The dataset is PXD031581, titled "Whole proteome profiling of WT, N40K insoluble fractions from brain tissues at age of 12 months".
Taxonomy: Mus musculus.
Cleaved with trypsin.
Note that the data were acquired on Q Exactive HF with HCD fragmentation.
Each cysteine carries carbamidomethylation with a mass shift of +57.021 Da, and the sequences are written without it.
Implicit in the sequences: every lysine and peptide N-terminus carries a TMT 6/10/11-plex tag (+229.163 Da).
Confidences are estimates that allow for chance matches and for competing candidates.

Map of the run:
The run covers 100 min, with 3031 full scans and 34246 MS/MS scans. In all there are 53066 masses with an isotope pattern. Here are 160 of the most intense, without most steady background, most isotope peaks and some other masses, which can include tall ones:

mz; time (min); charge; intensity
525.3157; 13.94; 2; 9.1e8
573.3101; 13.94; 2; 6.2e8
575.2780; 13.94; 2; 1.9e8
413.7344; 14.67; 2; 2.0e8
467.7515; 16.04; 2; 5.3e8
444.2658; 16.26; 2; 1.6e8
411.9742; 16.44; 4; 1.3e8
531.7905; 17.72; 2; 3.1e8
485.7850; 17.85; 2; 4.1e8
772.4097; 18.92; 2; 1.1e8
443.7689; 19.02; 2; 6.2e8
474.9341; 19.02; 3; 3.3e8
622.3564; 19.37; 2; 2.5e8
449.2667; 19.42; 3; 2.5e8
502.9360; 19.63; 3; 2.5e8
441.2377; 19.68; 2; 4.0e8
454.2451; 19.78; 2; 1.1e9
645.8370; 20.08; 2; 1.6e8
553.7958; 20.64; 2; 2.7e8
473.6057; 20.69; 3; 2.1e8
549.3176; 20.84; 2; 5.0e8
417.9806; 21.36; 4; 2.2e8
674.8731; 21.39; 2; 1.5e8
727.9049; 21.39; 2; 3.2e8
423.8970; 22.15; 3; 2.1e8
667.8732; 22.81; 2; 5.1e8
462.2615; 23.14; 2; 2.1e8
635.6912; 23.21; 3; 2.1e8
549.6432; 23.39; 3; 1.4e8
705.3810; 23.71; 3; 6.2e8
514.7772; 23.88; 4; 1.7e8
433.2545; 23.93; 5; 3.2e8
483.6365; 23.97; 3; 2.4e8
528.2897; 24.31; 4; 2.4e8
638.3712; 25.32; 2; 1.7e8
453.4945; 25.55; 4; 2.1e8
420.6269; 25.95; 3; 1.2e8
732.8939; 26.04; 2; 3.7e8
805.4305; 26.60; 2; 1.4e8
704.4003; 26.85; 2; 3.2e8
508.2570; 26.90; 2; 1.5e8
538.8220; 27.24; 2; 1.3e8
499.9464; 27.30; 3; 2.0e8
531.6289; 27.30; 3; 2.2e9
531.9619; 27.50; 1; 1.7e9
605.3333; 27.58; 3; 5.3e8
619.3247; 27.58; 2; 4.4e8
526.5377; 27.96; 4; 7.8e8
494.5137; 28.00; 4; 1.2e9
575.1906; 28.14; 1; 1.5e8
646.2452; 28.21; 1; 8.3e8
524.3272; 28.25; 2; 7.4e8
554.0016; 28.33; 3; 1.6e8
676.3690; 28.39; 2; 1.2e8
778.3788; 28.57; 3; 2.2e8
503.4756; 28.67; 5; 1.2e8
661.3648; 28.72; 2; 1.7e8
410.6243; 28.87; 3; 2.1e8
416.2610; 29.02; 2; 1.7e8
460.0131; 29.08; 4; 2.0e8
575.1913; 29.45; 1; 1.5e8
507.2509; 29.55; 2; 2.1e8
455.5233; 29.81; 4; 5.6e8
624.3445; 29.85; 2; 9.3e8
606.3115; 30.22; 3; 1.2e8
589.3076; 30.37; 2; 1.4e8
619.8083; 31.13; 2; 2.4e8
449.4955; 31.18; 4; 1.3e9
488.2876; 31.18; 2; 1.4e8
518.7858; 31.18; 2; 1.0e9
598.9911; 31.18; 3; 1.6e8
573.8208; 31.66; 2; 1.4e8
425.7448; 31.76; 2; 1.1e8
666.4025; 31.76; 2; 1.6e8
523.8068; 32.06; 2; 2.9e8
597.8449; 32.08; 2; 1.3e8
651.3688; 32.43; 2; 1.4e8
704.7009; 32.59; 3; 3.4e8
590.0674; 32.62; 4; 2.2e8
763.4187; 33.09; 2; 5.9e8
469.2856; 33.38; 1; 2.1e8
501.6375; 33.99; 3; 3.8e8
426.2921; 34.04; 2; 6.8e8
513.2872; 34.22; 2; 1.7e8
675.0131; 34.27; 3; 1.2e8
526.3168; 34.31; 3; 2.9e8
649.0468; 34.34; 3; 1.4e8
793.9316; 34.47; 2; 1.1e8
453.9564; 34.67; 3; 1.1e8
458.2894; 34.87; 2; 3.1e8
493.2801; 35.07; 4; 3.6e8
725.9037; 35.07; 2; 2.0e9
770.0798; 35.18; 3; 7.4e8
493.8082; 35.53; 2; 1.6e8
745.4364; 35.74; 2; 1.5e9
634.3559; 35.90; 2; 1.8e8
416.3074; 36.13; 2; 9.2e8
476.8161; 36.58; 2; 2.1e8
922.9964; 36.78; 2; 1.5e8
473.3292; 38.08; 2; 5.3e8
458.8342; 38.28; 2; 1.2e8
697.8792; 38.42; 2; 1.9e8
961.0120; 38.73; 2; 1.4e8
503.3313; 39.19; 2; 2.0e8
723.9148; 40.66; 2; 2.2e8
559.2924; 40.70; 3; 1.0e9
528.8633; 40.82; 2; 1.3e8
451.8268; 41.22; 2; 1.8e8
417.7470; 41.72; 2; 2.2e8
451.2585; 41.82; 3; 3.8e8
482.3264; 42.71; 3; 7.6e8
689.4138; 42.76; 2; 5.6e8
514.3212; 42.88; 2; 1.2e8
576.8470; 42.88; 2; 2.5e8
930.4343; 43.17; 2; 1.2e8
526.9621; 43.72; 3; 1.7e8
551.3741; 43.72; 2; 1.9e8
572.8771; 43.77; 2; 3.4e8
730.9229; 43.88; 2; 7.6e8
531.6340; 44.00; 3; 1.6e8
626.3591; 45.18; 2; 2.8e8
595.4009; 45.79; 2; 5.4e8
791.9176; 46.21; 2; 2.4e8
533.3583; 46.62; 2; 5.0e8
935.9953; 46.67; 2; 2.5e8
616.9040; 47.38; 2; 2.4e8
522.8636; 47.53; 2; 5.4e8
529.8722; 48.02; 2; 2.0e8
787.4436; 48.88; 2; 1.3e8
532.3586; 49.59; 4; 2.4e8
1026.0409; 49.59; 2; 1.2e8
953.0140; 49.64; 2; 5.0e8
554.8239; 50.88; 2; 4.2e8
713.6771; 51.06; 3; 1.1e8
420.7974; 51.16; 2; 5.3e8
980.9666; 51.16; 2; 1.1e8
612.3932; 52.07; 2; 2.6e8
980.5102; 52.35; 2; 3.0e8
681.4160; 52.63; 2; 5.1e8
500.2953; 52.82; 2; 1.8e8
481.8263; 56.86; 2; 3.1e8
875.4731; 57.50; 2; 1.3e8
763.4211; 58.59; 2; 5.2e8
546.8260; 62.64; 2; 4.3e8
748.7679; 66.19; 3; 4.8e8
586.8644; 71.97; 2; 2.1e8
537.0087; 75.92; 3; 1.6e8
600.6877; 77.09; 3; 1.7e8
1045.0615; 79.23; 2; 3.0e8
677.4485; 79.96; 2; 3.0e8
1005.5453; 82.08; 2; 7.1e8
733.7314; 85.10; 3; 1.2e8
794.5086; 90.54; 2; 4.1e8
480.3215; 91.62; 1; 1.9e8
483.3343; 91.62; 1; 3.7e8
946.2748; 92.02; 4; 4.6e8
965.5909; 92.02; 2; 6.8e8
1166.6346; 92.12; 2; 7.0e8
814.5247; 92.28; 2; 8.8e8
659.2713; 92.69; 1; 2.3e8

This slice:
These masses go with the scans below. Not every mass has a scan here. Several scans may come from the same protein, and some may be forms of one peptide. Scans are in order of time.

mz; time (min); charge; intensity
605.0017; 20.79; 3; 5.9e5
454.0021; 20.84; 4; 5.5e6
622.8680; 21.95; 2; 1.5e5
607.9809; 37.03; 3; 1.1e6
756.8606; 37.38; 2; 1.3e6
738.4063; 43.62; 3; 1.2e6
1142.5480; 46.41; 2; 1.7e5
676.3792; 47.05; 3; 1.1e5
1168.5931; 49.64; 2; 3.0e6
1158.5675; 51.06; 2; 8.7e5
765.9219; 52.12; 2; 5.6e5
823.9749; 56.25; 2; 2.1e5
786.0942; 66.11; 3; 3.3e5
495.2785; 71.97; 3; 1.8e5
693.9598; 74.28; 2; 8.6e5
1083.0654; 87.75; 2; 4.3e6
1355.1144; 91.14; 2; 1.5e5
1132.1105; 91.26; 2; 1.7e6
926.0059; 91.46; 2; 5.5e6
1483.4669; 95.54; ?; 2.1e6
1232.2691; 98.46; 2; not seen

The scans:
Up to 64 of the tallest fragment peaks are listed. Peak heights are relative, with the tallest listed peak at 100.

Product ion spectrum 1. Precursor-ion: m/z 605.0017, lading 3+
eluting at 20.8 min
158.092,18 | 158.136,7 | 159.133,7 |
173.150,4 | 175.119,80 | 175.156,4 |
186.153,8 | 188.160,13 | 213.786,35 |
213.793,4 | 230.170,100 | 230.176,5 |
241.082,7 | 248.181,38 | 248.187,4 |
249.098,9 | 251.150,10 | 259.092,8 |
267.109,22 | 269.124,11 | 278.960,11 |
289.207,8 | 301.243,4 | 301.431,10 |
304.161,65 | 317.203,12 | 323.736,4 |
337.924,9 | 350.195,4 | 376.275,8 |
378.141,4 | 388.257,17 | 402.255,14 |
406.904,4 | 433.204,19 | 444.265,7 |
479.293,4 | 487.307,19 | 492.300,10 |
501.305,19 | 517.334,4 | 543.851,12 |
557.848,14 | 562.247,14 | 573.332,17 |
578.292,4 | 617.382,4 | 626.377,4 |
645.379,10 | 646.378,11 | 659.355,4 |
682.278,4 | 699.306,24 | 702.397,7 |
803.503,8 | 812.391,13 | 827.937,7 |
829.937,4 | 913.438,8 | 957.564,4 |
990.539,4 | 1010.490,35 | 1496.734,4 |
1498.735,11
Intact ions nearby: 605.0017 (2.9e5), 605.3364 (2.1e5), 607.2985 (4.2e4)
Rank 1: SKEPTIHEEER
Conf.: 99%
Peak annotations: 175.119 = y1, 304.161 = y2, 433.204 = y3, 562.247 = y4, 699.306 = y5, 812.391 = y6, 913.438 = y7, 1010.490 = y8, 317.203 = b1, 803.503 = b3, 402.255 = b3(2+), 501.305 = b5(2+), 557.848 = b6(2+), 626.377 = b7(2+), 158.092 = y1-NH3, 682.278 = y5-NH3, 492.300 = b5-H2O(2+), 289.207 = a1, 241.082 = int(EE-H2O), 249.098 = int(HE-H2O), 251.150 = int(IH), 259.092 = int(EE), 267.109 = int(HE), 487.307 = int(KE), 578.292 = int(PTIHE), 230.170 = intact tag

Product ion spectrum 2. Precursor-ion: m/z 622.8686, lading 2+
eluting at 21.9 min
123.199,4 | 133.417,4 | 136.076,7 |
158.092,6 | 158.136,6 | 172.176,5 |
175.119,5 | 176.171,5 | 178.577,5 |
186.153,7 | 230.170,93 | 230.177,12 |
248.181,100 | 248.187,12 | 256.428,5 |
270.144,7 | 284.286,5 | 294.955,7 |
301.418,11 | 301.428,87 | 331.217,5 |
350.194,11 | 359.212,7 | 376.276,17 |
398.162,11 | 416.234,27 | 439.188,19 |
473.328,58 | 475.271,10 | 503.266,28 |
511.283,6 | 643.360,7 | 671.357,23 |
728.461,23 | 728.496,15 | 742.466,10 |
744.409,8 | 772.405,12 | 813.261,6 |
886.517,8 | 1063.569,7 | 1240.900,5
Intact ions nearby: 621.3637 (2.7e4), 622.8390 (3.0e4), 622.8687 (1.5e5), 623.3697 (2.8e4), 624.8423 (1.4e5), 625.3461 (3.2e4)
Rank 1: EGSPATPK
Conf.: 99%
Peak annotations: 376.276 = y1, 473.328 = y2, 742.466 = y5, 886.517 = y7, 359.212 = b1, 416.234 = b2, 503.266 = b3, 671.357 = b5, 772.405 = b6, 331.217 = a1, 475.271 = a3, 643.360 = a5, 744.409 = a6, 270.144 = int(PAT), 230.170 = intact tag

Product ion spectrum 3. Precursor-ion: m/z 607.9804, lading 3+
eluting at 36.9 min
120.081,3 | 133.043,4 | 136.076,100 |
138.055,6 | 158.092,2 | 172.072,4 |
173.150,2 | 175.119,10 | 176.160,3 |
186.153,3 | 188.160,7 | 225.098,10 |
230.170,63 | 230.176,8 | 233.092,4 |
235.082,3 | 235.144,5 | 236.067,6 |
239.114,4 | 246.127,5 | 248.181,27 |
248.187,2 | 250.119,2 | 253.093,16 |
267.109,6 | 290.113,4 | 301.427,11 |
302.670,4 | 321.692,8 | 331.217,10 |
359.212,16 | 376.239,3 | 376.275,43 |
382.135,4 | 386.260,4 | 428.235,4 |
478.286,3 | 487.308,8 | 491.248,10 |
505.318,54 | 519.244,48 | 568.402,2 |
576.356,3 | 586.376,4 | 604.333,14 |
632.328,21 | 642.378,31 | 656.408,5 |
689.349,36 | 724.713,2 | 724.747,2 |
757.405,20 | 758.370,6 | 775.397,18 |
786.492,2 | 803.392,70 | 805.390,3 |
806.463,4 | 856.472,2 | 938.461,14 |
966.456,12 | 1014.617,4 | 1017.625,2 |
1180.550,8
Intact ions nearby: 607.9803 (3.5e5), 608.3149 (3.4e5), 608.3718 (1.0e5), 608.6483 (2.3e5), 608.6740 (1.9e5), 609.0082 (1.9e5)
Rank 1: ECIGNYVDHEK
Conf.: 99%
Peak annotations: 376.275 = y1, 505.318 = y2, 642.378 = y3, 321.692 = y3(2+), 757.405 = y4, 856.472 = y5, 359.212 = b1, 519.244 = b2, 632.328 = b3, 689.349 = b4, 803.392 = b5, 966.456 = b6, 1180.550 = b8, 487.308 = y2-H2O, 331.217 = a1, 491.248 = a2, 604.333 = a3, 775.397 = a5, 938.461 = a6, 172.072 = int(GN), 225.098 = int(DH-CO), 239.114 = int(HE-CO), 253.093 = int(DH), 267.109 = int(HE), 382.135 = int(DHE), 133.043 = immonium C(cam), 136.076 = immonium Y, 230.170 = intact tag

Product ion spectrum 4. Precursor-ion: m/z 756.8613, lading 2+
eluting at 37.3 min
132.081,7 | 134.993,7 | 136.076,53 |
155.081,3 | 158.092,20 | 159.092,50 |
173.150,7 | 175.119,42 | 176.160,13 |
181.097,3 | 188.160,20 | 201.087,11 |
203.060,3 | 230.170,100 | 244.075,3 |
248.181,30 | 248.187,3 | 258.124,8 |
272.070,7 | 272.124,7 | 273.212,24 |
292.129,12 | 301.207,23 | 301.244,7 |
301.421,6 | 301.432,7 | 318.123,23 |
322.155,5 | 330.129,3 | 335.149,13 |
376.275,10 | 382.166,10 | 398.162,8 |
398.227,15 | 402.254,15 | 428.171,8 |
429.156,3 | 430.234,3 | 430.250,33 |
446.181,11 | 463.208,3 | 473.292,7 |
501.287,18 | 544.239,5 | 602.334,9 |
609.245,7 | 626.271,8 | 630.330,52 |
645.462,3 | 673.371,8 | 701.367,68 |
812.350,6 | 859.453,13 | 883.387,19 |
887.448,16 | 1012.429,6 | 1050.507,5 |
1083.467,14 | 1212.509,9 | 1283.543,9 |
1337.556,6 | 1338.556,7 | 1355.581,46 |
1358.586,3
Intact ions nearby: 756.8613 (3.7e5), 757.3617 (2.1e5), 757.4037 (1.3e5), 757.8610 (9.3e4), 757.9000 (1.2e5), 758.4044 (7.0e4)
Rank 1: AEAEAWYQCR
Conf.: 99%
Peak annotations: 175.119 = y1, 335.149 = y2, 463.208 = y3, 626.271 = y4, 812.350 = y5, 883.387 = y6, 1012.429 = y7, 1083.467 = y8, 1212.509 = y9, 301.207 = b1, 430.250 = b2, 501.287 = b3, 630.330 = b4, 701.367 = b5, 887.448 = b6, 1050.507 = b7, 158.092 = y1-NH3, 318.123 = y2-NH3, 446.181 = y3-NH3, 609.245 = y4-NH3, 398.162 = y5-NH3(2+), 273.212 = a1, 402.254 = a2, 473.292 = a3, 602.334 = a4, 673.371 = a5, 859.453 = a6, 201.087 = int(EA), 258.124 = int(AW), 272.124 = int(AEA), 292.129 = int(YQ), 330.129 = int(EAE), 136.076 = immonium Y, 159.092 = immonium W, 230.170 = intact tag

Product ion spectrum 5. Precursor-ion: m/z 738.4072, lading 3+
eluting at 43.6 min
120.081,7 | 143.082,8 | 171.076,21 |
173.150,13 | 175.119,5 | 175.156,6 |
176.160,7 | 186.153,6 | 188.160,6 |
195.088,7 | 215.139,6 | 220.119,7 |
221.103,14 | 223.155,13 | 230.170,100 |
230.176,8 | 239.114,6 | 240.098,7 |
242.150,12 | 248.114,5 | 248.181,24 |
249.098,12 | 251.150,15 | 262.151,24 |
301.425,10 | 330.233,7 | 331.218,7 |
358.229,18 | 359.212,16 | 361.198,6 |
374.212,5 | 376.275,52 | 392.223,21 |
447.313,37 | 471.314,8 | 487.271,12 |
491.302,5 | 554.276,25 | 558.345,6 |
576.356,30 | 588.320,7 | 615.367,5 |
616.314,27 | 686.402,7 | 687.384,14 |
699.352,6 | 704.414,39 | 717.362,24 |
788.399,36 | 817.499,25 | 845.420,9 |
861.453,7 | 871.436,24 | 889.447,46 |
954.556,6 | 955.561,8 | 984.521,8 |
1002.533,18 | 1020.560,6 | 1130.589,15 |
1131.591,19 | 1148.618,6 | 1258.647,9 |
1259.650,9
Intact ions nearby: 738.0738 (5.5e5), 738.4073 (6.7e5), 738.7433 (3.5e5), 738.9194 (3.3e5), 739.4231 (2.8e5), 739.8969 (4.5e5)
Rank 1: EQETATLQQHLQEAK as its M+1 isotope
Conf.: 99%
Peak annotations: 376.275 = y1, 447.313 = y2, 576.356 = y3, 704.414 = y4, 817.499 = y5, 954.556 = y6, 359.212 = b1, 487.271 = b2, 616.314 = b3, 717.362 = b4, 788.399 = b5, 889.447 = b6, 1002.533 = b7, 1130.589 = b8, 1258.647 = b9, 558.345 = y3-H2O, 686.402 = y4-H2O, 687.384 = y4-NH3, 699.352 = b4-H2O, 871.436 = b6-H2O, 984.521 = b7-H2O, 331.218 = a1, 588.320 = a3, 861.453 = a6, 215.139 = int(TL), 223.155 = int(HL-CO), 242.150 = int(LQ), 251.150 = int(HL), 230.170 = intact tag, 955.561 = y6 isotope, 1131.591 = b8 isotope, 1259.650 = b9 isotope

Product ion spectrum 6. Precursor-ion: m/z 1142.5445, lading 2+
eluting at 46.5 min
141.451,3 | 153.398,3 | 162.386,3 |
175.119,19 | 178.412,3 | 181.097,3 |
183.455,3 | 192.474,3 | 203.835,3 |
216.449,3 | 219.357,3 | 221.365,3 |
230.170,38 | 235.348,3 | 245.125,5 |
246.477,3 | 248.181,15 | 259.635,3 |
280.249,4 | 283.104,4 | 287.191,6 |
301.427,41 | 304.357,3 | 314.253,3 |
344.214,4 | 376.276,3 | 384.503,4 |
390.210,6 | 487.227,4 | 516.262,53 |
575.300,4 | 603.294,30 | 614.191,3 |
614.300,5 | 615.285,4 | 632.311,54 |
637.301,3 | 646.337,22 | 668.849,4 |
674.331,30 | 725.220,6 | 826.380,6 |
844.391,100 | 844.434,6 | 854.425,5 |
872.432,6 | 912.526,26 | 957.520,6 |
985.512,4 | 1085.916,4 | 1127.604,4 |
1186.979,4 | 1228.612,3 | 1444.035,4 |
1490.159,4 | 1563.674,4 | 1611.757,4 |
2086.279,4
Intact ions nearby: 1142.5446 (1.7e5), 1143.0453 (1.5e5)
Rank 1: GGGDSAPTLWGPDPDQNGASR
Conf.: 99%
Peak annotations: 175.119 = y1, 390.210 = y4, 632.311 = y6, 844.391 = y8, 287.191 = b1, 344.214 = b2, 516.262 = b4, 603.294 = b5, 674.331 = b6, 872.432 = b8, 985.512 = b9, 1228.612 = b11, 245.125 = y2-NH3, 487.227 = y5-NH3, 614.300 = y6-H2O, 615.285 = y6-NH3, 826.380 = y8-H2O, 854.425 = b8-H2O, 575.300 = a5, 646.337 = a6, 844.434 = a8, 957.520 = a9, 230.170 = intact tag

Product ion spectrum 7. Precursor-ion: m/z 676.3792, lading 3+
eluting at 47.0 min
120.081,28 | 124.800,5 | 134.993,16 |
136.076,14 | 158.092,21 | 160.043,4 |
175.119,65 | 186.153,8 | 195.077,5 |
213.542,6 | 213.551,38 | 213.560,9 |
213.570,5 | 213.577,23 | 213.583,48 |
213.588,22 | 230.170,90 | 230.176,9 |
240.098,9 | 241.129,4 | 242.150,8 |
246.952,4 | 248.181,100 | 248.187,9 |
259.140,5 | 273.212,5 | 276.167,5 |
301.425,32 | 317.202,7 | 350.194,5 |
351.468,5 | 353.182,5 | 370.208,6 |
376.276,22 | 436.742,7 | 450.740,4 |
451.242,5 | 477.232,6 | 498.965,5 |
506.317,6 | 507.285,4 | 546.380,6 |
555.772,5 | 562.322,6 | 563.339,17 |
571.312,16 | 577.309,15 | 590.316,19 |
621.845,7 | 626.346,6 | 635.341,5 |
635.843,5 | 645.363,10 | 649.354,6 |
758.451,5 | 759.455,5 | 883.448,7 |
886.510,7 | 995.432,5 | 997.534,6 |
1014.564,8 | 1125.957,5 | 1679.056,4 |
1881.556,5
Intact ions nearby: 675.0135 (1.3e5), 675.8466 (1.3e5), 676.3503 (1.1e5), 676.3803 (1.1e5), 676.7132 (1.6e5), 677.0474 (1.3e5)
Rank 1: QREQELQQIIQQTR
Conf.: 98%
Peak annotations: 175.119 = y1, 276.167 = y2, 645.363 = y5, 758.451 = y6, 886.510 = y7, 1014.564 = y8, 450.740 = b5(2+), 507.285 = b6(2+), 571.312 = b7(2+), 635.341 = b8(2+), 158.092 = y1-NH3, 259.140 = y2-NH3, 997.534 = y8-NH3, 626.346 = b3-NH3, 883.448 = b5-NH3, 370.208 = int(LQQ), 230.170 = intact tag, 451.242 = b5(2+) isotope, 635.843 = b8(2+) isotope

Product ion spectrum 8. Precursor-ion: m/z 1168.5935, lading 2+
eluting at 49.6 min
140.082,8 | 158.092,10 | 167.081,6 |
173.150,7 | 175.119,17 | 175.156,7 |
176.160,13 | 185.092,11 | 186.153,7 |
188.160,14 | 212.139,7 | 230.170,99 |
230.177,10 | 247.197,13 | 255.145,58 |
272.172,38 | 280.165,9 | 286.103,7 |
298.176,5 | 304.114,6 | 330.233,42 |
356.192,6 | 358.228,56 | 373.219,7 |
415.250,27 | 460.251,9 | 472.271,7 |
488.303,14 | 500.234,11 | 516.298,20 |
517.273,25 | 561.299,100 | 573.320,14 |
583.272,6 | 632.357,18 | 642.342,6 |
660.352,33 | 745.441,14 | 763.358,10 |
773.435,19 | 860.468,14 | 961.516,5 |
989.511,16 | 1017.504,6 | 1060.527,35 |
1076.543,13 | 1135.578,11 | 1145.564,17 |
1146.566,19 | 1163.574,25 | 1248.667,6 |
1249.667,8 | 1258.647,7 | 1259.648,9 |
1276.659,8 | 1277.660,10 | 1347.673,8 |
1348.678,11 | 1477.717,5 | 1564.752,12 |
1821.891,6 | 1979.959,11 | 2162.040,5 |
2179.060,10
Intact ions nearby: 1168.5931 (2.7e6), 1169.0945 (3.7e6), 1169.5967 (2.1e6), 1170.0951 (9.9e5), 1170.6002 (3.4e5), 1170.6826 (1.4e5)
Rank 1: QGTGSLSESSIPSISDTSTPR
Conf.: 99%
Peak annotations: 175.119 = y1, 272.172 = y2, 373.219 = y3, 460.251 = y4, 561.299 = y5, 763.358 = y7, 1060.527 = y10, 1347.673 = y13, 358.228 = b1, 415.250 = b2, 516.298 = b3, 573.320 = b4, 660.352 = b5, 773.435 = b6, 860.468 = b7, 989.511 = b8, 1076.543 = b9, 1163.574 = b10, 1276.659 = b11, 158.092 = y1-NH3, 255.145 = y2-NH3, 356.192 = y3-NH3, 642.342 = b5-H2O, 1145.564 = b10-H2O, 1258.647 = b11-H2O, 330.233 = a1, 488.303 = a3, 632.357 = a5, 745.441 = a6, 961.516 = a8, 1135.578 = a10, 1248.667 = a11, 167.081 = int(PS-H2O), 185.092 = int(PS), 280.165 = int(SIP-H2O), 286.103 = int(SES-H2O), 298.176 = int(SIP), 304.114 = int(SES), 500.234 = int(PSISD), 230.170 = intact tag, 1146.566 = b10-H2O isotope, 1249.667 = a11 isotope, 1259.648 = b11-H2O isotope, 1277.660 = b11 isotope, 1348.678 = y13 isotope

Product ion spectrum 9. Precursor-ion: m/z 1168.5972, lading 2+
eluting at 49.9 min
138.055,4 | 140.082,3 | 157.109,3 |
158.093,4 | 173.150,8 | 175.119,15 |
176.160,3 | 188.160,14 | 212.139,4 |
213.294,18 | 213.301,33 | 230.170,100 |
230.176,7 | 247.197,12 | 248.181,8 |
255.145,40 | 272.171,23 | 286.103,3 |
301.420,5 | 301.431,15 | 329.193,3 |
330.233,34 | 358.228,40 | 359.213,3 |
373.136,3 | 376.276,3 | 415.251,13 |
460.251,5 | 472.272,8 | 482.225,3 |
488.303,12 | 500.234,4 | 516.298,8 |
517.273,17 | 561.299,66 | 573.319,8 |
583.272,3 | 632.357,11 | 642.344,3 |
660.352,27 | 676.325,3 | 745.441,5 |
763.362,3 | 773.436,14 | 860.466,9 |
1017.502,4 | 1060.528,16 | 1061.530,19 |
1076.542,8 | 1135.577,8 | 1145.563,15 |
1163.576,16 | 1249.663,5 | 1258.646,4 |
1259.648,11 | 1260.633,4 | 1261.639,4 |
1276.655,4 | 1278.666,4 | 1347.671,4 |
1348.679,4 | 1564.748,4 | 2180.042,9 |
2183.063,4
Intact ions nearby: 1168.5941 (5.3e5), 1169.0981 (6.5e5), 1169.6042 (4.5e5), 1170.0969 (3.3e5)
The same precursor as scan 8 and at about the same time. The peaks in common include scan 8's b11, y1, y2, y4, y5, y7, y10 and y13.
Rank 1: QGTGSLSESSIPSISDTSTPR
Conf.: 99%
Peak annotations: 175.119 = y1, 272.171 = y2, 460.251 = y4, 561.299 = y5, 676.325 = y6, 763.362 = y7, 1060.528 = y10, 1260.633 = y12, 1347.671 = y13, 358.228 = b1, 415.251 = b2, 516.298 = b3, 573.319 = b4, 660.352 = b5, 773.436 = b6, 860.466 = b7, 1076.542 = b9, 1163.576 = b10, 1276.655 = b11, 157.109 = y1-H2O, 158.093 = y1-NH3, 255.145 = y2-NH3, 642.344 = b5-H2O, 1145.563 = b10-H2O, 1258.646 = b11-H2O, 330.233 = a1, 488.303 = a3, 632.357 = a5, 745.441 = a6, 1135.577 = a10, 500.234 = int(PSISD), 230.170 = intact tag, 1061.530 = y10 isotope, 1261.639 = y12 isotope, 1348.679 = y13 isotope

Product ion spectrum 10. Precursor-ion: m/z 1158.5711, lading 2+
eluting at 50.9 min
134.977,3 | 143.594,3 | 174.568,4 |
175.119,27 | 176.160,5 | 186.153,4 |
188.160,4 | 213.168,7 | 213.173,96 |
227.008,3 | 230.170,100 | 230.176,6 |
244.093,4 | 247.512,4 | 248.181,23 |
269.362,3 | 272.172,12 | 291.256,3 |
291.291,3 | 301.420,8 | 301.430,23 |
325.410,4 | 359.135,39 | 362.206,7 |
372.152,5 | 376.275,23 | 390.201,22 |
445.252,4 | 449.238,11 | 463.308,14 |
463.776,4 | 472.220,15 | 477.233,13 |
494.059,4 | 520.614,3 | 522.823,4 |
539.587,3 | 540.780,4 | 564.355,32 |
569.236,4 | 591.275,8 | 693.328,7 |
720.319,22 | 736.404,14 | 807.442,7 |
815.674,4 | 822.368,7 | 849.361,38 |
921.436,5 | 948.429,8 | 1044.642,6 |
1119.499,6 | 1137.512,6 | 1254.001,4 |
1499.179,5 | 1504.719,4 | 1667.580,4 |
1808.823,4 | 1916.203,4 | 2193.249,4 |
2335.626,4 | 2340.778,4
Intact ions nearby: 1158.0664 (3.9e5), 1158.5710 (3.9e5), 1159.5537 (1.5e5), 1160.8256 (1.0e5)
Rank 1: CSNEEVTSMIQAGDTSK as its M+1 isotope
Conf.: 99%
Peak annotations: 376.275 = y1, 463.308 = y2, 564.355 = y3, 736.404 = y5, 807.442 = y6, 390.201 = b1, 477.233 = b2, 591.275 = b3, 720.319 = b4, 849.361 = b5, 948.429 = b6, 362.206 = a1, 449.238 = a2, 244.093 = int(AGD), 372.152 = int(QAGD), 230.170 = intact tag

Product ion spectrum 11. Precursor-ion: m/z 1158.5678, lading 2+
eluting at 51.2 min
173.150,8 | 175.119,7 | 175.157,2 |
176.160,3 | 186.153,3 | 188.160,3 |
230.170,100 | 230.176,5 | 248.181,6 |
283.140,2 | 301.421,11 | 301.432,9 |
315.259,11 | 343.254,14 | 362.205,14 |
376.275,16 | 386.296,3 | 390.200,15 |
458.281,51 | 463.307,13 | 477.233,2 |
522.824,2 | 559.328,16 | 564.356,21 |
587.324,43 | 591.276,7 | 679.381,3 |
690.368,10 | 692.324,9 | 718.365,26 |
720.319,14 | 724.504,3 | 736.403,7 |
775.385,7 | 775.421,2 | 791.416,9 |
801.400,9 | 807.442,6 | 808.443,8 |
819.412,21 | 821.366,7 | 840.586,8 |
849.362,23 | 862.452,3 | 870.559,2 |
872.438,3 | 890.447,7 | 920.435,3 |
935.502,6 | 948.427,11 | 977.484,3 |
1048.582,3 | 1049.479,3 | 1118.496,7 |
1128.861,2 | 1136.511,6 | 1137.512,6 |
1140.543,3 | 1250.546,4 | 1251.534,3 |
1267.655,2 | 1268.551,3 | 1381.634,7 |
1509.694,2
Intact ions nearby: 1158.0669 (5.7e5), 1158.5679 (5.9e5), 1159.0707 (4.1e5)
Rank 1: CSNEEVTSMIQAGDTSK as its M+1 isotope
Conf.: 99%
Peak annotations: 376.275 = y1, 463.307 = y2, 564.356 = y3, 679.381 = y4, 736.403 = y5, 807.442 = y6, 935.502 = y7, 1048.582 = y8, 390.200 = b1, 477.233 = b2, 591.276 = b3, 720.319 = b4, 849.362 = b5, 948.427 = b6, 1049.479 = b7, 1136.511 = b8, 1118.496 = b8-H2O, 362.205 = a1, 692.324 = a4, 821.366 = a5, 920.435 = a6, 230.170 = intact tag, 808.443 = y6 isotope, 1137.512 = b8 isotope

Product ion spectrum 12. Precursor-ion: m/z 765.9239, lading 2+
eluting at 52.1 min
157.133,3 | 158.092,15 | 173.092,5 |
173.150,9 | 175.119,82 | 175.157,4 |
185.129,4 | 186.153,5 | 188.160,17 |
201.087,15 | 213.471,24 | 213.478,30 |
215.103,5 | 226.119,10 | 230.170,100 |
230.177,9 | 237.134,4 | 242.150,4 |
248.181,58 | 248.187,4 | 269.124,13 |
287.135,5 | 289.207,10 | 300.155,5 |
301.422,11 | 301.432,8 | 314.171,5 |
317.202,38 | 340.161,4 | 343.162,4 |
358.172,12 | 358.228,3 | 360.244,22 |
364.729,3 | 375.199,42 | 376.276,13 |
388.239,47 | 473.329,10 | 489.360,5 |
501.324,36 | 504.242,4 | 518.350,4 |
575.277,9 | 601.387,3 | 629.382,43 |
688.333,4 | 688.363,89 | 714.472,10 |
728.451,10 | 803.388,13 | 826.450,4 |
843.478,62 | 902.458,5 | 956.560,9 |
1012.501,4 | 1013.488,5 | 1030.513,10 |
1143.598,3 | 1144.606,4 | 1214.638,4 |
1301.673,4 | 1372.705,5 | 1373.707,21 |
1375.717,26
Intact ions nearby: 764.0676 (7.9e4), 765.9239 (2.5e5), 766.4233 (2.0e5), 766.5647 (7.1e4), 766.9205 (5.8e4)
Rank 1: SALQVDLAEAER
Conf.: 99%
Peak annotations: 175.119 = y1, 375.199 = y3, 504.242 = y4, 575.277 = y5, 688.363 = y6, 803.388 = y7, 902.458 = y8, 1030.513 = y9, 1143.598 = y10, 1214.638 = y11, 317.202 = b1, 388.239 = b2, 501.324 = b3, 629.382 = b4, 728.451 = b5, 843.478 = b6, 956.560 = b7, 158.092 = y1-NH3, 287.135 = y2-NH3, 358.172 = y3-NH3, 1012.501 = y9-H2O, 1013.488 = y9-NH3, 826.450 = b6-NH3, 289.207 = a1, 360.244 = a2, 473.329 = a3, 601.387 = a4, 157.133 = int(AL-CO), 173.092 = int(AE-CO), 185.129 = int(AL), 201.087 = int(AE), 215.103 = int(VD), 242.150 = int(LQ), 300.155 = int(DLA), 314.171 = int(LAE), 343.162 = int(QVD), 230.170 = intact tag, 1144.606 = y10 isotope

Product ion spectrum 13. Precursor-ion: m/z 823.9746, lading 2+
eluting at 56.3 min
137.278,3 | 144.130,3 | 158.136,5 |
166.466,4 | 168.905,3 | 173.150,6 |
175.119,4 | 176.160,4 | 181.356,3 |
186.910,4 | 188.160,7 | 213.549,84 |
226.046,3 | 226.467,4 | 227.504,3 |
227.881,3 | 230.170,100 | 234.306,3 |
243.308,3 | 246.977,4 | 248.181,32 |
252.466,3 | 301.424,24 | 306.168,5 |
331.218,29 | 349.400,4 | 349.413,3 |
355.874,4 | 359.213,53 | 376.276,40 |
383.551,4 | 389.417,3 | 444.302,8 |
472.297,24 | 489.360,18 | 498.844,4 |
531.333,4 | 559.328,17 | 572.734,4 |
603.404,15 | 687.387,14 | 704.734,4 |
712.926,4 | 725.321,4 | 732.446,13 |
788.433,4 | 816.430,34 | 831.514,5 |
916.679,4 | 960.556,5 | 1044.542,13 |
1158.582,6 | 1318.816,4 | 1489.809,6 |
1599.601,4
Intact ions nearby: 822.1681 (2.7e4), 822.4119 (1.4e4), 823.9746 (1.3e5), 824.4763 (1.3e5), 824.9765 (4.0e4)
Rank 1: ELSQEVENLK
Conf.: 99%
Peak annotations: 376.276 = y1, 489.360 = y2, 603.404 = y3, 732.446 = y4, 831.514 = y5, 960.556 = y6, 359.213 = b1, 472.297 = b2, 559.328 = b3, 687.387 = b4, 816.430 = b5, 1044.542 = b7, 1158.582 = b8, 331.218 = a1, 444.302 = a2, 531.333 = a3, 788.433 = a5, 230.170 = intact tag

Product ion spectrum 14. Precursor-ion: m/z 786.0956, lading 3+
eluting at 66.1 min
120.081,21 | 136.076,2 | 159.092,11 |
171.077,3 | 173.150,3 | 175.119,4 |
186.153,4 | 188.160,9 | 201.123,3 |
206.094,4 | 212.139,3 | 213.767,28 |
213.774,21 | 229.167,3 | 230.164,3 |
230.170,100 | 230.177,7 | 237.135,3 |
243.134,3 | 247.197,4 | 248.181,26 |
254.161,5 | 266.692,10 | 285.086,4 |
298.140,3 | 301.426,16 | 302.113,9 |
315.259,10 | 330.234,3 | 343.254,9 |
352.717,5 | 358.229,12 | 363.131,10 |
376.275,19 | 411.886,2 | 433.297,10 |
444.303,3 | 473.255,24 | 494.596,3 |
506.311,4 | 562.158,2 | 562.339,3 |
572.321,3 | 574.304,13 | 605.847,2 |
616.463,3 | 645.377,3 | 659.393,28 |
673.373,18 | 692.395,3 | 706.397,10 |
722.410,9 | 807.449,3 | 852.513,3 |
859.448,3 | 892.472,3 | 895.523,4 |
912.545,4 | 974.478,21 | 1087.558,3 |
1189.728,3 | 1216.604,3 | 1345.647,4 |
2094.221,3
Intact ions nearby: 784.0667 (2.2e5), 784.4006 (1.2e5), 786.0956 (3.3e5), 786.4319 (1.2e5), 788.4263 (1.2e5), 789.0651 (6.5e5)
Rank 1: QDTVWDIEEVPRPEGK
Conf.: 90%
Peak annotations: 376.275 = y1, 433.297 = y2, 562.339 = y3, 659.393 = y4, 912.545 = y6, 506.311 = y7(2+), 358.229 = b1, 473.255 = b2, 574.304 = b3, 673.373 = b4, 859.448 = b5, 974.478 = b6, 1087.558 = b7, 1216.604 = b8, 1345.647 = b9, 895.523 = y6-NH3, 330.234 = a1, 645.377 = a4, 159.092 = immonium W, 230.170 = intact tag

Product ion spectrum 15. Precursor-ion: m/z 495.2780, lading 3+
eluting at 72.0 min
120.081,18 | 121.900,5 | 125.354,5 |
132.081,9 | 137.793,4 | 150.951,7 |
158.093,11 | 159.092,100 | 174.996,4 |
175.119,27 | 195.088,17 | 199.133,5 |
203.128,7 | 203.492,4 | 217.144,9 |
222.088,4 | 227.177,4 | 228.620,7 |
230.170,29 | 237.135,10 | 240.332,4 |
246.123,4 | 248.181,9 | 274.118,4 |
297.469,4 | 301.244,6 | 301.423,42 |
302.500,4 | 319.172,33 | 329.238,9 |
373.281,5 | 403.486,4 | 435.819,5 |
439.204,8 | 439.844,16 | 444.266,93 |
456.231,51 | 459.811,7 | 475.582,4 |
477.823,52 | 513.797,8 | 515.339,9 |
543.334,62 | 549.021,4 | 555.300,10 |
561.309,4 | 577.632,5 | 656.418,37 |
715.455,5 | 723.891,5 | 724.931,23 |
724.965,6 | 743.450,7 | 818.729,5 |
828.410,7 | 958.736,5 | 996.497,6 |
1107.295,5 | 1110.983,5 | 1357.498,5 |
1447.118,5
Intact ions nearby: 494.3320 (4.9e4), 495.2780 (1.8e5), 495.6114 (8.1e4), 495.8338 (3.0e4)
Rank 1: VDVLSWVHGSR
Conf.: 99%
Peak annotations: 175.119 = y1, 319.172 = y3, 456.231 = y4, 228.620 = y4(2+), 555.300 = y5, 828.410 = y7, 329.238 = b1, 444.266 = b2, 543.334 = b3, 656.418 = b4, 743.450 = b5, 158.093 = y1-NH3, 439.204 = y4-NH3, 301.244 = a1, 515.339 = a3, 715.455 = a5, 195.088 = int(HG), 237.135 = int(VH), 246.123 = int(SW-CO), 274.118 = int(SW), 159.092 = immonium W, 230.170 = intact tag

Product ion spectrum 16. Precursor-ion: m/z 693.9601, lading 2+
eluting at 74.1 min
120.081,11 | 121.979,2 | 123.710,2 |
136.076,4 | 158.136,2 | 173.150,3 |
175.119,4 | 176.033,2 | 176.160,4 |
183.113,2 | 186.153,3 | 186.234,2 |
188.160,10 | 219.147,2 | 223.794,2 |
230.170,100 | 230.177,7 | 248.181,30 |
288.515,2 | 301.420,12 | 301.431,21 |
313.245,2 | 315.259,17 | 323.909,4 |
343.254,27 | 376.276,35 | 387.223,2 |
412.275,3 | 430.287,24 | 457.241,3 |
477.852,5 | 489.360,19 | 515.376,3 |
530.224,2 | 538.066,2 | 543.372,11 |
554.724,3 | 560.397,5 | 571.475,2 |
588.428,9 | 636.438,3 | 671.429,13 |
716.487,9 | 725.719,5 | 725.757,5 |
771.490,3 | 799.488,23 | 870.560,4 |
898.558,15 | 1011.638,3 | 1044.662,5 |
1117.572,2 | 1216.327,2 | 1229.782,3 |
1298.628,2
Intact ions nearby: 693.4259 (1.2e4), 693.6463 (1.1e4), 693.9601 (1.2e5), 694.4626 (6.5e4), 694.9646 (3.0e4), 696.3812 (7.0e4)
Rank 1: LSLQQVIK
Conf.: 99%
Peak annotations: 376.276 = y1, 489.360 = y2, 588.428 = y3, 716.487 = y4, 1044.662 = y7, 343.254 = b1, 430.287 = b2, 543.372 = b3, 671.429 = b4, 799.488 = b5, 898.558 = b6, 1011.638 = b7, 412.275 = b2-H2O, 315.259 = a1, 515.376 = a3, 771.490 = a5, 870.560 = a6, 457.241 = int(SLQQ), 230.170 = intact tag

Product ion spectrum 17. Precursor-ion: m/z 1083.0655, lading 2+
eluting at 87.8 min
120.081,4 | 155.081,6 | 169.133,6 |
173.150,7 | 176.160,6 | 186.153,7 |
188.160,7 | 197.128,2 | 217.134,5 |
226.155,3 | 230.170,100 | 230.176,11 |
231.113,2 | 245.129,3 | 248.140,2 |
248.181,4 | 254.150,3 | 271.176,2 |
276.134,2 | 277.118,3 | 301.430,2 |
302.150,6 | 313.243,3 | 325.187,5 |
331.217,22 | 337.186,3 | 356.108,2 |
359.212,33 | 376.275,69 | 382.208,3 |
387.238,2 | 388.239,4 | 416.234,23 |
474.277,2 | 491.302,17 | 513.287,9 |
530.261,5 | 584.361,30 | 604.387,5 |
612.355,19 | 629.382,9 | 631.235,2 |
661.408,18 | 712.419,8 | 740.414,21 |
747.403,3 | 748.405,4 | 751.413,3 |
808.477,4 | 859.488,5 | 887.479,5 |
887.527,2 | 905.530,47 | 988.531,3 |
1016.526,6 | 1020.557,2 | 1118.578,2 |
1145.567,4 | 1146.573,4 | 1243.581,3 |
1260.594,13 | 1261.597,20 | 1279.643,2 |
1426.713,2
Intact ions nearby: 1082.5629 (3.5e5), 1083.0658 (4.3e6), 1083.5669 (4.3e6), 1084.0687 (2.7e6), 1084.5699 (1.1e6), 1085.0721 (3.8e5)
Rank 1: EGPVQFEEDPFGLDK
Conf.: 99%
Peak annotations: 376.275 = y1, 491.302 = y2, 604.387 = y3, 661.408 = y4, 808.477 = y5, 905.530 = y6, 1020.557 = y7, 359.212 = b1, 416.234 = b2, 513.287 = b3, 612.355 = b4, 740.414 = b5, 887.479 = b6, 1016.526 = b7, 1145.567 = b8, 1260.594 = b9, 474.277 = y2-NH3, 887.527 = y6-H2O, 331.217 = a1, 388.239 = a2, 584.361 = a4, 712.419 = a5, 859.488 = a6, 988.531 = a7, 155.081 = int(GP), 169.133 = int(PV-CO), 197.128 = int(PV), 217.134 = int(PF-CO), 245.129 = int(PF), 248.140 = int(QF-CO), 254.150 = int(GPV), 276.134 = int(QF), 277.118 = int(FE), 302.150 = int(PFG), 325.187 = int(PVQ), 382.208 = int(GPVQ), 530.261 = int(PFGLD), 120.081 = immonium F, 230.170 = intact tag, 1146.573 = b8 isotope

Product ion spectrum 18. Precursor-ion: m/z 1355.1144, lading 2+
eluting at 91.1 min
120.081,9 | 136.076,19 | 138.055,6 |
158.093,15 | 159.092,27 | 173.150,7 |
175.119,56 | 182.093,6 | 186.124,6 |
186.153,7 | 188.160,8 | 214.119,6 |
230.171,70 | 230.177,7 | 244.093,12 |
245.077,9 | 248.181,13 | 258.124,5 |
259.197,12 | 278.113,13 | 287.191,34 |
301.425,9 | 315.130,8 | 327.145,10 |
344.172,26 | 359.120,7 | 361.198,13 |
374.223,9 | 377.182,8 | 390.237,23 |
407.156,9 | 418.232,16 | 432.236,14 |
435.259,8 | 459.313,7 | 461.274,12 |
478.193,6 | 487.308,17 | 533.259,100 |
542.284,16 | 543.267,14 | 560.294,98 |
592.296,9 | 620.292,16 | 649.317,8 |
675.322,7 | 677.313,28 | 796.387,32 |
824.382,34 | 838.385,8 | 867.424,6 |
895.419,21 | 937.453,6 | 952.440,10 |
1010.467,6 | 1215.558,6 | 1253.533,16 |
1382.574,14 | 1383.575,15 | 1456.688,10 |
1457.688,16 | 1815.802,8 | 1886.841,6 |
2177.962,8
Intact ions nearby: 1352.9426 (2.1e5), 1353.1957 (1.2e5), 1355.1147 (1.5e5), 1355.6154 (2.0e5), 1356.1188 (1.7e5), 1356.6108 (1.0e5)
Rank 1: GMDSGFAGGEDEIYNVYDQAWR
Conf.: 99%
Peak annotations: 175.119 = y1, 361.198 = y2, 432.236 = y3, 560.294 = y4, 675.322 = y5, 838.385 = y6, 937.453 = y7, 1456.688 = y11, 287.191 = b1, 418.232 = b2, 533.259 = b3, 620.292 = b4, 677.313 = b5, 824.382 = b6, 895.419 = b7, 952.440 = b8, 1253.533 = b11, 1382.574 = b12, 158.093 = y1-NH3, 344.172 = y2-NH3, 542.284 = y4-H2O, 543.267 = y4-NH3, 259.197 = a1, 390.237 = a2, 592.296 = a4, 649.317 = a5, 796.387 = a6, 867.424 = a7, 186.124 = int(NV-CO), 214.119 = int(NV), 244.093 = int(DQ), 245.077 = int(ED), 258.124 = int(AW), 278.113 = int(YN), 315.130 = int(DQA), 359.120 = int(GGED), 377.182 = int(YNV), 407.156 = int(YDQ), 478.193 = int(YDQA), 120.081 = immonium F, 136.076 = immonium Y, 159.092 = immonium W, 230.171 = intact tag, 1383.575 = b12 isotope, 1457.688 = y11 isotope

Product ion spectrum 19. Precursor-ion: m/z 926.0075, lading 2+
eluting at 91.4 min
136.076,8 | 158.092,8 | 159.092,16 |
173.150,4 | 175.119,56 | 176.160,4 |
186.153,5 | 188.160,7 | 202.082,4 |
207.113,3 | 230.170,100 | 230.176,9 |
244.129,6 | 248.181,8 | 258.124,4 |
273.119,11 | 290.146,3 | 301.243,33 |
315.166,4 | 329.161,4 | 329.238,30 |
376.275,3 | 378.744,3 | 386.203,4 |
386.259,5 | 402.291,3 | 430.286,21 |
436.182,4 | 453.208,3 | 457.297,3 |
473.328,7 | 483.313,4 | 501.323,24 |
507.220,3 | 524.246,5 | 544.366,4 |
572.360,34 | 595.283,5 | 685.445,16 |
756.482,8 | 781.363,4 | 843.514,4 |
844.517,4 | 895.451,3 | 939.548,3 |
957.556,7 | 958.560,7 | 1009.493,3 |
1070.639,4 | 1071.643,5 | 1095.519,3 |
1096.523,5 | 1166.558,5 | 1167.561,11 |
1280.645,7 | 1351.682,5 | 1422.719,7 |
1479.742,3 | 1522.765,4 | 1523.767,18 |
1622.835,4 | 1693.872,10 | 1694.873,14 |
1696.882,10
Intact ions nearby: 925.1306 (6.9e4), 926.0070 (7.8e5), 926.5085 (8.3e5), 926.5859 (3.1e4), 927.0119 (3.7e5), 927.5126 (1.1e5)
Rank 1: VTAAIASNIWAAYDR
Conf.: 99%
Peak annotations: 175.119 = y1, 290.146 = y2, 453.208 = y3, 524.246 = y4, 595.283 = y5, 781.363 = y6, 1095.519 = y9, 1166.558 = y10, 1522.765 = y14, 329.238 = b1, 430.286 = b2, 501.323 = b3, 572.360 = b4, 685.445 = b5, 756.482 = b6, 843.514 = b7, 957.556 = b8, 1070.639 = b9, 158.092 = y1-NH3, 273.119 = y2-NH3, 436.182 = y3-NH3, 507.220 = y4-NH3, 483.313 = b3-H2O, 939.548 = b8-H2O, 301.243 = a1, 402.291 = a2, 473.328 = a3, 544.366 = a4, 202.082 = int(SN), 244.129 = int(TAA), 258.124 = int(WA), 315.166 = int(SNI), 329.161 = int(WAA), 386.203 = int(IASN), 136.076 = immonium Y, 159.092 = immonium W, 230.170 = intact tag, 844.517 = b7 isotope, 958.560 = b8 isotope

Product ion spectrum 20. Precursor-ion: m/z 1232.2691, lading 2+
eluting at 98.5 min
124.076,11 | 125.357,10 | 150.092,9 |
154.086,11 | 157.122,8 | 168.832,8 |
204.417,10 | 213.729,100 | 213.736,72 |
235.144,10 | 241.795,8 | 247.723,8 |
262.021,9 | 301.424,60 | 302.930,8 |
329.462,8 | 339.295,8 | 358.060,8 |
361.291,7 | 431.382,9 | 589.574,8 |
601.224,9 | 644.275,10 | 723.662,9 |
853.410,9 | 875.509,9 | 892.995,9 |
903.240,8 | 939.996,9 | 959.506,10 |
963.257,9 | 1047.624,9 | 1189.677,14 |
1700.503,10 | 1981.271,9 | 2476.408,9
Rank 1: none found

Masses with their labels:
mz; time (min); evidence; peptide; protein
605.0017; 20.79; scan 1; SKEPTIHEEER; Cacna1e
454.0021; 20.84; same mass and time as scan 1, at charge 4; SKEPTIHEEER; Cacna1e
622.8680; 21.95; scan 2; EGSPATPK; Cep162
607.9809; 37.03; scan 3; ECIGNYVDHEK; Cacna1e
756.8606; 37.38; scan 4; AEAEAWYQCR; -
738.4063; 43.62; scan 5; EQETATLQQHLQEAK as its M+1 isotope; Cep250
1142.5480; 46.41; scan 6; GGGDSAPTLWGPDPDQNGASR; Cep250
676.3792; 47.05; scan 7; QREQELQQIIQQTR; Cep162
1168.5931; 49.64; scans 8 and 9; QGTGSLSESSIPSISDTSTPR; Cacna1e
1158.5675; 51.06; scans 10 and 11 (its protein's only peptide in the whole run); CSNEEVTSMIQAGDTSK as its M+1 isotope; Inf2 (rests on one peptide)
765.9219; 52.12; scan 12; SALQVDLAEAER; Cep250
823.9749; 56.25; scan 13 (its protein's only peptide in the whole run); ELSQEVENLK; Filip1l (rests on one peptide)
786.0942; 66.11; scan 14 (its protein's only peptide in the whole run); QDTVWDIEEVPRPEGK; Tnrc6b (rests on one peptide)
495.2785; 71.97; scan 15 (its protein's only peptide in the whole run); VDVLSWVHGSR; Ggt7 (rests on one peptide)
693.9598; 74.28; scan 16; LSLQQVIK; Cep250
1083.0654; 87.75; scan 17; EGPVQFEEDPFGLDK; Snw1
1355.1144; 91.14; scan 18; GMDSGFAGGEDEIYNVYDQAWR; Snw1
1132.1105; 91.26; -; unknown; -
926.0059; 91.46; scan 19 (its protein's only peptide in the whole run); VTAAIASNIWAAYDR; Lamtor2 (rests on one peptide)
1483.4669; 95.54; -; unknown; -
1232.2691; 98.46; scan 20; unknown; -

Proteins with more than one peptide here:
- Scans 1, 3, 8 and 9: 3 peptides of Voltage-dependent R-type calcium channel subunit alpha-1E (Cacna1e, Q61290). These scans cover residues 969-979, 1331-1341 and 2093-2113 of its 2272 residues.
- Scans 2 and 7: 2 peptides of Centrosomal protein of 162 kDa (Cep162, Q6ZQ06). These scans cover residues 574-581 and 1328-1341 of its 1403 residues.
- Scans 5, 6, 12 and 16: 4 peptides of Centrosome-associated protein CEP250 (Cep250, Q60952). These scans cover residues 338-345, 642-653, 1197-1217 and 1769-1783 of its 2414 residues.
- Scans 17 and 18: 2 peptides of SNW domain-containing protein 1 (Snw1, Q9CSN1). These scans cover residues 417-438 and 489-503 of its 536 residues.